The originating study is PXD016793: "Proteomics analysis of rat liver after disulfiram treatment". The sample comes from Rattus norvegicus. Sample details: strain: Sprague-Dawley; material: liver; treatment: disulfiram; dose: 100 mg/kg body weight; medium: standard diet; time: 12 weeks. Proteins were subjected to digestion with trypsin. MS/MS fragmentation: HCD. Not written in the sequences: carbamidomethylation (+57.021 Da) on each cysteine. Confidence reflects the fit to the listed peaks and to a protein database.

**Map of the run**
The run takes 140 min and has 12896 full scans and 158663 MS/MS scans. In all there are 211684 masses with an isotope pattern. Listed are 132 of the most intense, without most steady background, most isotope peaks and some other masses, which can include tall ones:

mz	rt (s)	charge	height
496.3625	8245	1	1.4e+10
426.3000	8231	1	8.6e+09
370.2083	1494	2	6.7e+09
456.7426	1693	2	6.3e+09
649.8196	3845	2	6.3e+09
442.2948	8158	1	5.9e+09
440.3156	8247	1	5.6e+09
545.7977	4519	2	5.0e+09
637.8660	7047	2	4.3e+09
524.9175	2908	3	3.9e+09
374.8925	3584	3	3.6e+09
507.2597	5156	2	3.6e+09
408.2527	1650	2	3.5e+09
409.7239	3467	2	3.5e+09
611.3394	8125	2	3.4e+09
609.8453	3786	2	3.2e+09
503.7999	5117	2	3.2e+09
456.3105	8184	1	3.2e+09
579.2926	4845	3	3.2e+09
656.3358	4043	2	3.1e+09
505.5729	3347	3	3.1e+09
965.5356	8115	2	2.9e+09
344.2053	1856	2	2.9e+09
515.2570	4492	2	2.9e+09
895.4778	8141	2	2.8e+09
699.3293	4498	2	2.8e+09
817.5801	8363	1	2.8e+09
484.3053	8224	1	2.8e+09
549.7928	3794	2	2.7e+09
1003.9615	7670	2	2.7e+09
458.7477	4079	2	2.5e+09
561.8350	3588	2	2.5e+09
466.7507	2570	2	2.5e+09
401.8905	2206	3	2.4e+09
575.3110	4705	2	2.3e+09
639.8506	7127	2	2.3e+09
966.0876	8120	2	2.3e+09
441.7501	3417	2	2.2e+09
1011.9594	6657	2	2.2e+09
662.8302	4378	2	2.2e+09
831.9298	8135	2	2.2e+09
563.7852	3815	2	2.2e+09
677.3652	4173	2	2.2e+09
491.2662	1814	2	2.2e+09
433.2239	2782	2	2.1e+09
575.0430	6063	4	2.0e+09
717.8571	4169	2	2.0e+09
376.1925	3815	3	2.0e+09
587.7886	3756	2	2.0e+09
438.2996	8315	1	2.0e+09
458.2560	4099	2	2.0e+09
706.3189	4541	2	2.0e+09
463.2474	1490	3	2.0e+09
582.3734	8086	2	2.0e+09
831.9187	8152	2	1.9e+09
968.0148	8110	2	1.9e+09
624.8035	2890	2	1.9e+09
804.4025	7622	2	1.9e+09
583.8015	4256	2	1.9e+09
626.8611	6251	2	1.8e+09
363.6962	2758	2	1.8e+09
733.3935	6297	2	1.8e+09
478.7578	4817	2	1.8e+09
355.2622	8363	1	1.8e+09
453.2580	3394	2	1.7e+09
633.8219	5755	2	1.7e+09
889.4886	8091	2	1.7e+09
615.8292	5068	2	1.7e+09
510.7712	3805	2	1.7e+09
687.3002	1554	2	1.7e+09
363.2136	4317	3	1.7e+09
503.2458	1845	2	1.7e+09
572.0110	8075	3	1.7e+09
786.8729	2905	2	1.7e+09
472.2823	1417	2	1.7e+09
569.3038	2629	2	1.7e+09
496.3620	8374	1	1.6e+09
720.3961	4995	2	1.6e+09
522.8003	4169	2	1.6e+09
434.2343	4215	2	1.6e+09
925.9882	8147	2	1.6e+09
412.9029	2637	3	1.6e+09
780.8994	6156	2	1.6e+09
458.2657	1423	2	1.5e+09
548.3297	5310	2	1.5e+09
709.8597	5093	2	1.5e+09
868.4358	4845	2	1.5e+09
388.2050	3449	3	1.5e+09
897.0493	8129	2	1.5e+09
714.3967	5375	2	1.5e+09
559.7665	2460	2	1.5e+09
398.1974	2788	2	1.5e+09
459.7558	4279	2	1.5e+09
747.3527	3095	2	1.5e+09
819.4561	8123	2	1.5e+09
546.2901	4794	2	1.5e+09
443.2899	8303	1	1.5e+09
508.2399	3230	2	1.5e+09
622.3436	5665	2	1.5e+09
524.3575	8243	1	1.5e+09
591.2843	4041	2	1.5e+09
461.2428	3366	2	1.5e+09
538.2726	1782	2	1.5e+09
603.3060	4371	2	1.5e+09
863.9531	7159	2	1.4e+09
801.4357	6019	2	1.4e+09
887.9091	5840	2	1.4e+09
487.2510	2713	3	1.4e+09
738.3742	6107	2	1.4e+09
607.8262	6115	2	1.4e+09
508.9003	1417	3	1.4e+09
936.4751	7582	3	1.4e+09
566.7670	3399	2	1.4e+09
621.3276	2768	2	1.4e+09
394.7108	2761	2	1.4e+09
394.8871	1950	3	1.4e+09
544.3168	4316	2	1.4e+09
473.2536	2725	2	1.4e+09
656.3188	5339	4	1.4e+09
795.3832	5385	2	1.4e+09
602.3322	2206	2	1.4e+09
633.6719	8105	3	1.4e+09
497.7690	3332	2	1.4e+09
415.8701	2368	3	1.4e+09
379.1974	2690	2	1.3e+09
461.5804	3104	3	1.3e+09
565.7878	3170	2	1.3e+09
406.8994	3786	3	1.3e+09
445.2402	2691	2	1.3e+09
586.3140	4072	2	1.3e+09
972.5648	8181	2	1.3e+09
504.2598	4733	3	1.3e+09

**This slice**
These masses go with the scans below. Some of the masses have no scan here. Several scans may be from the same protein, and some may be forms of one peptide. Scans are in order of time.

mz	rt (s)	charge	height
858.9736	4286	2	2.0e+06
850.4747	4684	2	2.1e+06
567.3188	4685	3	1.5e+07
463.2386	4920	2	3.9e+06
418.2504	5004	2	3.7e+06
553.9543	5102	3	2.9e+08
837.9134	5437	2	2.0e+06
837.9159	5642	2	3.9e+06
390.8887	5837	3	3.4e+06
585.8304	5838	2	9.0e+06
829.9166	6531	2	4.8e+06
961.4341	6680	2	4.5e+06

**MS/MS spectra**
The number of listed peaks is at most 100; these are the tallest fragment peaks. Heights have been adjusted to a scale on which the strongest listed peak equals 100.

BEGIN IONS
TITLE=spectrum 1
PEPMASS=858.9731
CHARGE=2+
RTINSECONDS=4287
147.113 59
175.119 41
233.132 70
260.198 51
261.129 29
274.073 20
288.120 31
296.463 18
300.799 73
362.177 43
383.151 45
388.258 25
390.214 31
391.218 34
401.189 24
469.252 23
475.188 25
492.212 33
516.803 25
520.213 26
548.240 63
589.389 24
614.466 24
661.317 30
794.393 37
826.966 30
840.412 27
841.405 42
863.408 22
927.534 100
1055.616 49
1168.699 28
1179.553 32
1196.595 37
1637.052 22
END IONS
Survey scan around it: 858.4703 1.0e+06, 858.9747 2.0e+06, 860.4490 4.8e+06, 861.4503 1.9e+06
Candidate: M[Oxidation]ITGEIKPSAGQVQLK as its M+1 isotope (almost certain)
From: ATP-binding cassette, subfamily A (ABC1), member 8a (Abca8a, D3ZCF8)
Fragment matches: 147.113 y1, 260.198 y2, 388.258 y3, 927.534 y9, 1055.616 y10, 1168.699 y11, 261.129 b2, 362.177 b3, 548.240 b5, 661.317 b6, 401.189 b4-H2O, 233.132 a2, 288.120 internal TGE

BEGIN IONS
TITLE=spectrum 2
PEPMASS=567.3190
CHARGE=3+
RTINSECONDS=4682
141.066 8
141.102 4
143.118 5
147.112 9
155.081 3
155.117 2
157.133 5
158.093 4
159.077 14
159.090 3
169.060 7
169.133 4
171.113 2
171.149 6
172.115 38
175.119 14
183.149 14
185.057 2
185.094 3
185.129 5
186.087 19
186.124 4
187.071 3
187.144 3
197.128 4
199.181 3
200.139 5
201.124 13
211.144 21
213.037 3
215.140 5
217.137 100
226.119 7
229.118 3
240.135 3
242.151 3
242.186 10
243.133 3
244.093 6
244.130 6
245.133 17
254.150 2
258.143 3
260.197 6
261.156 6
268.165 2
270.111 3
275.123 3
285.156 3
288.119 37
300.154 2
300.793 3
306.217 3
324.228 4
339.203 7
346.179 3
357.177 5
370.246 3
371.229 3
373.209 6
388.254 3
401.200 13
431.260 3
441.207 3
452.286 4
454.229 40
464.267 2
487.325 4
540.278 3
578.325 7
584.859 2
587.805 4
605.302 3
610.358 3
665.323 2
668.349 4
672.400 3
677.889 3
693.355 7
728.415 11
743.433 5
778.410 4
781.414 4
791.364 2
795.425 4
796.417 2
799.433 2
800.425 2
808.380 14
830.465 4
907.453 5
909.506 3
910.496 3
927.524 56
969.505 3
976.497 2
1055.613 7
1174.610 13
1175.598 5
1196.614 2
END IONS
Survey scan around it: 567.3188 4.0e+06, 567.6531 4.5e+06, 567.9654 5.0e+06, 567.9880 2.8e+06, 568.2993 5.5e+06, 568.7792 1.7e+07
Candidate: MITGEIKPSAGQVQLK (almost certain)
From: ATP-binding cassette, subfamily A (ABC1), member 8a (Abca8a, D3ZCF8)
Fragment matches: 147.112 y1, 260.197 y2, 388.254 y3, 487.325 y4, 672.400 y6, 743.433 y7, 830.465 y8, 927.524 y9, 464.267 y9++, 1055.613 y10, 584.859 y11++, 677.889 y13++, 728.415 y14++, 245.133 b2, 346.179 b3, 242.186 y2-H2O, 370.246 y3-H2O, 371.229 y3-NH3, 909.506 y9-H2O, 910.496 y9-NH3, 1196.614 b12-NH3, 217.137 a2, 285.156 internal GQV, 288.119 internal TGE, 300.154 internal GEI, 401.200 internal ITGE, 441.207 internal PSAGQ, 540.278 internal PSAGQV

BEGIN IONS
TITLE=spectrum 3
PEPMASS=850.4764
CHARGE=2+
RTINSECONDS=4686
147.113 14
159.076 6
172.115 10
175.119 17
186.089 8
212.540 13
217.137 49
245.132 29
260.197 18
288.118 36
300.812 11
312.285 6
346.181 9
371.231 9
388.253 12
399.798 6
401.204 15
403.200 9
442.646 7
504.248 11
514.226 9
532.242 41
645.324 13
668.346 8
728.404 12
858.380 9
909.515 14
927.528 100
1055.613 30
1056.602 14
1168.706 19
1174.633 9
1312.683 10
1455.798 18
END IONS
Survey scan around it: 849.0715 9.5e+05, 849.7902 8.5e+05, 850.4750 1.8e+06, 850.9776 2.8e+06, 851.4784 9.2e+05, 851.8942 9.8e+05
The same neutral mass as scan 2, at another charge and at about the same time. Recurring here: scan 2's b2, b3, y1, y2, y3, y9, y10 and y14++.
Candidate: MITGEIKPSAGQVQLK (almost certain)
From: ATP-binding cassette, subfamily A (ABC1), member 8a (Abca8a, D3ZCF8)
Fragment matches: 147.113 y1, 260.197 y2, 388.253 y3, 927.528 y9, 1055.613 y10, 1168.706 y11, 1455.798 y14, 728.404 y14++, 245.132 b2, 346.181 b3, 403.200 b4, 532.242 b5, 645.324 b6, 1312.683 b13, 371.231 y3-NH3, 909.515 y9-H2O, 514.226 b5-H2O, 217.137 a2, 504.248 a5, 159.076 internal TG, 288.118 internal TGE, 401.204 internal ITGE

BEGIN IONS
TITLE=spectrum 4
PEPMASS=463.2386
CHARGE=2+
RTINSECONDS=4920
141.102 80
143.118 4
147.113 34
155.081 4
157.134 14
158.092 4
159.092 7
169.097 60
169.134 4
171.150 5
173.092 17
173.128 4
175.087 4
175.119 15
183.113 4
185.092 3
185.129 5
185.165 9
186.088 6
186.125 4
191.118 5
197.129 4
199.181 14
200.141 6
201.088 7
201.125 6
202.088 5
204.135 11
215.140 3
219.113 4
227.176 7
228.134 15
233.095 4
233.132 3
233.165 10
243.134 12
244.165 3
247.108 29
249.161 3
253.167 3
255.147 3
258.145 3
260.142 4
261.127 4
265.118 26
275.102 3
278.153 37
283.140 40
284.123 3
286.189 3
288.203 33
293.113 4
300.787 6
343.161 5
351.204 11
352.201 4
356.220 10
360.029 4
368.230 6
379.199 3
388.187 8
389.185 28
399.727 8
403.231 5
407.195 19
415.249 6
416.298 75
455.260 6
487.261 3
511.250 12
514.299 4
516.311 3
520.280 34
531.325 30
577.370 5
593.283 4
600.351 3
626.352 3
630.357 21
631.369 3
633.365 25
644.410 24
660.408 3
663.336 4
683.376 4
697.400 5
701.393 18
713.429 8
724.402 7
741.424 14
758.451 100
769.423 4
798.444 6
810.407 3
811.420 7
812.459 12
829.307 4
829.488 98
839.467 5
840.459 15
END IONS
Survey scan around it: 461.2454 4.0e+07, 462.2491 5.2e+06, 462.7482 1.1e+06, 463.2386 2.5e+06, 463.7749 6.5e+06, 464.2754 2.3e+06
Candidate: EYLLEMK (highly likely)
From: ATP-binding cassette, subfamily A (ABC1), member 8a (Abca8a, D3ZCF8)
Fragment matches: 147.113 y1, 278.153 y2, 407.195 y3, 520.280 y4, 633.365 y5, 293.113 b2, 260.142 y2-H2O, 261.127 y2-NH3, 389.185 y3-H2O, 275.102 b2-H2O, 388.187 b3-H2O, 265.118 a2

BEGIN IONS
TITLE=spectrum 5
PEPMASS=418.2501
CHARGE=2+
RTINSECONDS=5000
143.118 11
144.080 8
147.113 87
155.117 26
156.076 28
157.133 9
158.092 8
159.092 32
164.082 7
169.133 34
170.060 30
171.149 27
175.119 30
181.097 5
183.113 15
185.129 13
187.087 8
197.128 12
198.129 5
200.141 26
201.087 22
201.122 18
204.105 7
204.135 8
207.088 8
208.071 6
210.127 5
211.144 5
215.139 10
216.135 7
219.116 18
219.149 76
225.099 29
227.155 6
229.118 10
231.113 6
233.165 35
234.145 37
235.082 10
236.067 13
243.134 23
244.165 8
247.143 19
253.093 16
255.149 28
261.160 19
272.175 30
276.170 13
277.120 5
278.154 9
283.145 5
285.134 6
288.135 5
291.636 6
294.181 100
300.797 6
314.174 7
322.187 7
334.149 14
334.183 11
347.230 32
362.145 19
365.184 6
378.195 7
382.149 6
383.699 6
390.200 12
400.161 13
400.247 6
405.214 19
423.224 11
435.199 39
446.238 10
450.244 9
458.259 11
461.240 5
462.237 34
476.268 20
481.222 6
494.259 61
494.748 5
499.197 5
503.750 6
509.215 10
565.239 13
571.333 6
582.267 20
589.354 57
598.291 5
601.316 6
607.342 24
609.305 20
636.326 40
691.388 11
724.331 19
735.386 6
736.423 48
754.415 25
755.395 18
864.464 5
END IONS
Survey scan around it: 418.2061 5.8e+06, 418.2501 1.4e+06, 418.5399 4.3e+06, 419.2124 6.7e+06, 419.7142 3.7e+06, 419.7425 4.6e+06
Candidate: VFLELSK (almost certain)
From: ATP-binding cassette, subfamily A (ABC1), member 8a (Abca8a, D3ZCF8)
Fragment matches: 147.113 y1, 234.145 y2, 347.230 y3, 476.268 y4, 589.354 y5, 736.423 y6, 247.143 b2, 216.135 y2-H2O, 458.259 y4-H2O, 219.149 a2, 390.200 internal FLE
Probably mixed in: LDFPSMK (2+, m/z 419.21): 229.118 b2, 278.154 y2, 365.184 y3, 462.237 y4, 609.305 y5, 724.331 y6

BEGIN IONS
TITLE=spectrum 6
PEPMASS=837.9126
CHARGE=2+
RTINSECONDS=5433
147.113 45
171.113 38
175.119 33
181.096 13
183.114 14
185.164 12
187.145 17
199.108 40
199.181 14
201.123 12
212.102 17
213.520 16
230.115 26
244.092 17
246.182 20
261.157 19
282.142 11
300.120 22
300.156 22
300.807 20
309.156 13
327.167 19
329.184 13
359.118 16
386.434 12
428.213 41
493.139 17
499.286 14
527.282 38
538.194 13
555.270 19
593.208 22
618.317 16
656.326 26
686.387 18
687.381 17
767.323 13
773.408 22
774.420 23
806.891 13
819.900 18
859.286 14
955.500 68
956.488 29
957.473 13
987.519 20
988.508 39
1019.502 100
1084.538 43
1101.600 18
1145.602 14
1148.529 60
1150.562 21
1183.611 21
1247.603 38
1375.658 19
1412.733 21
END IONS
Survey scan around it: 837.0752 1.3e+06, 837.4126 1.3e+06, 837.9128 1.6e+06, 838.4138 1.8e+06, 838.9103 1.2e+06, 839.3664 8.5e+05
Candidate: TPTQVEPLNM[Oxidation]EIMR (about even); alternatively TPTQVEPLNMEIM[Oxidation]R (less likely)
From: ATP-binding cassette, subfamily A (ABC1), member 8a (Abca8a, D3ZCF8)
Fragment matches under the best match: 175.119 y1, 1019.502 y8, 1247.603 y10, 199.108 b2, 300.156 b3, 428.213 b4, 527.282 b5, 656.326 b6, 955.500 y8-CH4SO, 1183.611 y10-CH4SO, 181.096 b2-H2O, 282.142 b3-H2O, 171.113 a2, 499.286 a5, 309.156 internal PTQ-H2O, 327.167 internal PTQ, 329.184 internal TQV

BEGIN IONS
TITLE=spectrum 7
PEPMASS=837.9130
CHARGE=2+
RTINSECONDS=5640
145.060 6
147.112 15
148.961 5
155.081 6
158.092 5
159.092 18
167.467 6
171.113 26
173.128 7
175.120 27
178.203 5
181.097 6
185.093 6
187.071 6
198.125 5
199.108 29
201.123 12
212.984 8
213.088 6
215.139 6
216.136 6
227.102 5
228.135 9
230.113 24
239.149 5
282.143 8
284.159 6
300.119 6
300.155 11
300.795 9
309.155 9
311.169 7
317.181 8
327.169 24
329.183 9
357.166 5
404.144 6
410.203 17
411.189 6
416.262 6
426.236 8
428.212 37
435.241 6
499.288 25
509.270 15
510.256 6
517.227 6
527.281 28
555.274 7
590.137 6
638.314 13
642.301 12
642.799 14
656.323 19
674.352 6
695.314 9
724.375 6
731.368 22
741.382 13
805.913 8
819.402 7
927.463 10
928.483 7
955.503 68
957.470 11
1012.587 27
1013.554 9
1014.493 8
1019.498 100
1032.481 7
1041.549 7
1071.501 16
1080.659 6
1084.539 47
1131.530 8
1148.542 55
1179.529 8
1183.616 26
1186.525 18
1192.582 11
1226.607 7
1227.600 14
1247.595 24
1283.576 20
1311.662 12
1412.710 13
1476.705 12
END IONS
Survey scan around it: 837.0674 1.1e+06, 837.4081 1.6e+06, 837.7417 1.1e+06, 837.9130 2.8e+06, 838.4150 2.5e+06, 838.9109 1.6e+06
Candidate: TPTQVEPLNMEIM[Oxidation]R (more likely than not); alternatively TPTQVEPLNM[Oxidation]EIMR (less likely)
From: ATP-binding cassette, subfamily A (ABC1), member 8a (Abca8a, D3ZCF8)
Fragment matches under the best match: 175.120 y1, 435.241 y3, 695.314 y5, 1019.498 y8, 510.256 y8++, 1148.542 y9, 1247.595 y10, 1476.705 y12, 199.108 b2, 300.155 b3, 428.212 b4, 527.281 b5, 656.323 b6, 158.092 y1-NH3, 955.503 y8-CH4SO, 1084.539 y9-CH4SO, 1131.530 y9-NH3, 1183.616 y10-CH4SO, 1311.662 y11-CH4SO, 1412.710 y12-CH4SO, 181.097 b2-H2O, 282.143 b3-H2O, 410.203 b4-H2O, 411.189 b4-NH3, 509.270 b5-H2O, 638.314 b6-H2O, 171.113 a2, 499.288 a5, 805.913 prec-CH4SO++, 311.169 internal TQV-H2O, 329.183 internal TQV, 426.236 internal PTQV, 555.274 internal PTQVE

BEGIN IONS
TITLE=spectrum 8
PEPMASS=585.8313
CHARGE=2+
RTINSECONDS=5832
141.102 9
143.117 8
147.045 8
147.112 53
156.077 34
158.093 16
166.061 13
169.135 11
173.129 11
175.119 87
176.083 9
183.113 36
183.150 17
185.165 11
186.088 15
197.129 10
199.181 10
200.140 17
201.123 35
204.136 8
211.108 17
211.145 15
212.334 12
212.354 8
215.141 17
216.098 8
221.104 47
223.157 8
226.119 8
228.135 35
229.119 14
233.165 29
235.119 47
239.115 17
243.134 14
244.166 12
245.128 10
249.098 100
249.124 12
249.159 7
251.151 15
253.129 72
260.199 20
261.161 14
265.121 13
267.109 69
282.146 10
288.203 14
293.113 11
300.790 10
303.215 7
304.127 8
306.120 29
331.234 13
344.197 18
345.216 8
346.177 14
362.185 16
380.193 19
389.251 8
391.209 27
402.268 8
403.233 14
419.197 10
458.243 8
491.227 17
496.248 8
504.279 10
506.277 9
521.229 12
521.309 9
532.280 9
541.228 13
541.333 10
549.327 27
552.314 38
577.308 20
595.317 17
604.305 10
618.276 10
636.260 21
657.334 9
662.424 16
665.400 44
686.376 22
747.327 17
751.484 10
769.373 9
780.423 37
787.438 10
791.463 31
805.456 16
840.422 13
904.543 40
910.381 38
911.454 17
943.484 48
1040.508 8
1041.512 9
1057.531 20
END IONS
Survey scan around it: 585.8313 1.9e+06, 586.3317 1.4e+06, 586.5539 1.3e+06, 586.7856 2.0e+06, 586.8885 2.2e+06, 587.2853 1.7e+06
Candidate: EHLEIFAAIK (almost certain)
From: ATP-binding cassette, subfamily A (ABC1), member 8a (Abca8a, D3ZCF8)
Fragment matches: 147.112 y1, 260.199 y2, 331.234 y3, 402.268 y4, 662.424 y6, 791.463 y7, 904.543 y8, 521.309 y9++, 267.109 b2, 380.193 b3, 769.373 b6, 840.422 b7, 911.454 b8, 249.098 b2-H2O, 362.185 b3-H2O, 491.227 b4-H2O, 604.305 b5-H2O, 239.115 a2, 577.308 prec-NH3++, 403.233 internal IFAA

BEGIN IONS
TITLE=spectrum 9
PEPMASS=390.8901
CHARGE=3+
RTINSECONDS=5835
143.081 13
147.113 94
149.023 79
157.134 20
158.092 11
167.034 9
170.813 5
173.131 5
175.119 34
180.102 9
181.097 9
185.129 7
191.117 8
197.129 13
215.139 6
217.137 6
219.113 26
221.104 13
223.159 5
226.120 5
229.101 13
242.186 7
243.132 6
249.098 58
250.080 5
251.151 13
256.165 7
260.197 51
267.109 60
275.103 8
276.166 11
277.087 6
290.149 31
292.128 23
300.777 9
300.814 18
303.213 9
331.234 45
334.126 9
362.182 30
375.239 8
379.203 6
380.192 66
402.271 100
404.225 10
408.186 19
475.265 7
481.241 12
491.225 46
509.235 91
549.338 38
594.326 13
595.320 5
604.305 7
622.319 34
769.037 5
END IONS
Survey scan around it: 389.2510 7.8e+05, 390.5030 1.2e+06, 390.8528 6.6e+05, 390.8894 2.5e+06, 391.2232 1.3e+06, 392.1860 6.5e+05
The same neutral mass as scan 8, in a different charge state and at about the same time. Recurring here: that scan's b2, b3, y1, y2, y3 and y4.
Candidate: EHLEIFAAIK (almost certain)
From: ATP-binding cassette, subfamily A (ABC1), member 8a (Abca8a, D3ZCF8)
Fragment matches: 147.113 y1, 260.197 y2, 331.234 y3, 402.271 y4, 549.338 y5, 267.109 b2, 380.192 b3, 509.235 b4, 622.319 b5, 242.186 y2-H2O, 249.098 b2-H2O, 362.182 b3-H2O, 491.225 b4-H2O, 604.305 b5-H2O, 481.241 a4, 594.326 a5, 143.081 internal AA, 157.134 internal AI-CO, 185.129 internal AI, 191.117 internal FA-CO, 215.139 internal LE-CO, 219.113 internal FA, 243.132 internal LE, 251.151 internal HL, 256.165 internal AAI, 290.149 internal FAA

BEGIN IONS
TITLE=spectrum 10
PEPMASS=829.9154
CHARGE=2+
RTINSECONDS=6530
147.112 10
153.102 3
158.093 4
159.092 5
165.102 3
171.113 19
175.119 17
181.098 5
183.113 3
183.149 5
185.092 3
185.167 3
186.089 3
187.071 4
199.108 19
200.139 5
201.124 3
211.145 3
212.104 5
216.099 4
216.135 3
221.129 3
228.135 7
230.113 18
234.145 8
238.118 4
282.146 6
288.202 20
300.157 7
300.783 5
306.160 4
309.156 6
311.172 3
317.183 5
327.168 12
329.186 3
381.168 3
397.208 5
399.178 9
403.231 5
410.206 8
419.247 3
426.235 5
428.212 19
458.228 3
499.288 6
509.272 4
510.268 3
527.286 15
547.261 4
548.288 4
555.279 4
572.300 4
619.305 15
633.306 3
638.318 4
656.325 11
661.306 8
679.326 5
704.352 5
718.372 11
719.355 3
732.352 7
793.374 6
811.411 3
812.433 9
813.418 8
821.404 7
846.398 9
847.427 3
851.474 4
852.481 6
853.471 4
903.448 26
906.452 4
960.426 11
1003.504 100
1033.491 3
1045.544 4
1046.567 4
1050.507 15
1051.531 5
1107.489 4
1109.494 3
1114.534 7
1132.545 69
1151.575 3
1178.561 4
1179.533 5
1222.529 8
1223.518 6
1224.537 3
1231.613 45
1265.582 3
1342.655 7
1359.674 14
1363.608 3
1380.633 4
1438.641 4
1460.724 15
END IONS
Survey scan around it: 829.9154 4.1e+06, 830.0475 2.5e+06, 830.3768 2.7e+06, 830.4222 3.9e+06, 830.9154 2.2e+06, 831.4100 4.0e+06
Candidate: TPTQVEPLNMEIMR (almost certain)
From: ATP-binding cassette, subfamily A (ABC1), member 8a (Abca8a, D3ZCF8)
Fragment matches: 175.119 y1, 306.160 y2, 419.247 y3, 548.288 y4, 679.326 y5, 793.374 y6, 906.452 y7, 1003.504 y8, 1132.545 y9, 1231.613 y10, 1359.674 y11, 1460.724 y12, 199.108 b2, 300.157 b3, 428.212 b4, 527.286 b5, 656.325 b6, 158.093 y1-NH3, 661.306 y5-H2O, 1114.534 y9-H2O, 1342.655 y11-NH3, 181.098 b2-H2O, 282.146 b3-H2O, 410.206 b4-H2O, 509.272 b5-H2O, 638.318 b6-H2O, 171.113 a2, 499.288 a5, 821.404 prec-NH3++, 183.149 internal PL-CO, 200.139 internal QV-CO, 211.145 internal PL, 212.104 internal TQ-H2O, 228.135 internal QV, 230.113 internal TQ, 309.156 internal PTQ-H2O, 327.168 internal PTQ, 426.235 internal PTQV, 458.228 internal TQVE, 555.279 internal PTQVE

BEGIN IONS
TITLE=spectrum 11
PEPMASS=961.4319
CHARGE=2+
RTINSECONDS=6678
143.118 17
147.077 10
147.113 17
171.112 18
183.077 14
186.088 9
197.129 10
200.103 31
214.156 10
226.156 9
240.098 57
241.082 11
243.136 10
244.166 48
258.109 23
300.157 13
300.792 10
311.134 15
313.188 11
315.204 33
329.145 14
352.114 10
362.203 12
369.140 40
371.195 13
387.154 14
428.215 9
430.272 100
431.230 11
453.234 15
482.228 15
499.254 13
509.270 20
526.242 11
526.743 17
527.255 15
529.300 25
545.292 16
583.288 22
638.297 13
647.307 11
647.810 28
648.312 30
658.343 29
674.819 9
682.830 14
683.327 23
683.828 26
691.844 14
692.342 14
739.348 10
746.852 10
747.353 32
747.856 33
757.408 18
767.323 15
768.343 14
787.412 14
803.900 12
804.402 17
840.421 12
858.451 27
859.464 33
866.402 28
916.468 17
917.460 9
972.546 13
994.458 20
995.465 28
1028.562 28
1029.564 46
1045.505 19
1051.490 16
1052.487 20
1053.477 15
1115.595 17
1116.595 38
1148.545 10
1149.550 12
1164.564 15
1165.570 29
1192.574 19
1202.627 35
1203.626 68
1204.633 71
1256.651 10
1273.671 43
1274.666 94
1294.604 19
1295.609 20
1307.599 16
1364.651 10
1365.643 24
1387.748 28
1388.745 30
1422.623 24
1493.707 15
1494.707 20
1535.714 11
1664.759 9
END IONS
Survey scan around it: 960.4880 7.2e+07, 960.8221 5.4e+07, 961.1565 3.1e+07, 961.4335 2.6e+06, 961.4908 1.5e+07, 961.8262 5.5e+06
Candidate: EQELDDFEEELDPSVK (almost certain)
From: ATP-binding cassette, subfamily A (ABC1), member 8a (Abca8a, D3ZCF8)
Fragment matches: 147.113 y1, 430.272 y4, 545.292 y5, 787.412 y7, 916.468 y8, 1045.505 y9, 1192.574 y10, 1307.599 y11, 1422.623 y12, 1535.714 y13, 1664.759 y14, 258.109 b2, 387.154 b3, 315.204 y3-H2O, 240.098 b2-H2O, 241.082 b2-NH3, 369.140 b3-H2O, 482.228 b4-H2O, 371.195 internal QEL
Probably mixed in: KNHEEEVQGLEAQIASSGLTVEVDAPK (3+, m/z 960.15): 244.166 y2, 529.300 y5, 658.343 y6, 757.408 y7, 866.402 b7, 994.458 b8, 1028.562 y10, 1115.595 y11, 1164.564 b10, 1202.627 y12, 1273.671 y13, 1364.651 b12

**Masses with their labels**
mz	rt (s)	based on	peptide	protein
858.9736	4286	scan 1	M[Oxidation]ITGEIKPSAGQVQLK as its M+1 isotope	Abca8a
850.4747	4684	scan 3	MITGEIKPSAGQVQLK	Abca8a
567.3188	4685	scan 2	MITGEIKPSAGQVQLK	Abca8a
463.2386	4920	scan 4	EYLLEMK	Abca8a
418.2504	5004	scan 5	VFLELSK	Abca8a
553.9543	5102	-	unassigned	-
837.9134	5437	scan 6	TPTQVEPLNM[Oxidation]EIMR (site uncertain)	Abca8a
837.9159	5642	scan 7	TPTQVEPLNMEIM[Oxidation]R (site uncertain)	Abca8a
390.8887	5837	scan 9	EHLEIFAAIK	Abca8a
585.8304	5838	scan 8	EHLEIFAAIK	Abca8a
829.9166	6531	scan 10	TPTQVEPLNMEIMR	Abca8a
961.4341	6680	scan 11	EQELDDFEEELDPSVK	Abca8a

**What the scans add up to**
- Scans 1, 2, 3, 4, 5, 6, 7, 8, 9, 10 and 11: 6 peptides of ATP-binding cassette, subfamily A (ABC1), member 8a (Abca8a, D3ZCF8). These scans cover residues 1338-1353, 1381-1390, 1515-1521, 1524-1537 and 1593-1615 of its 1624 residues.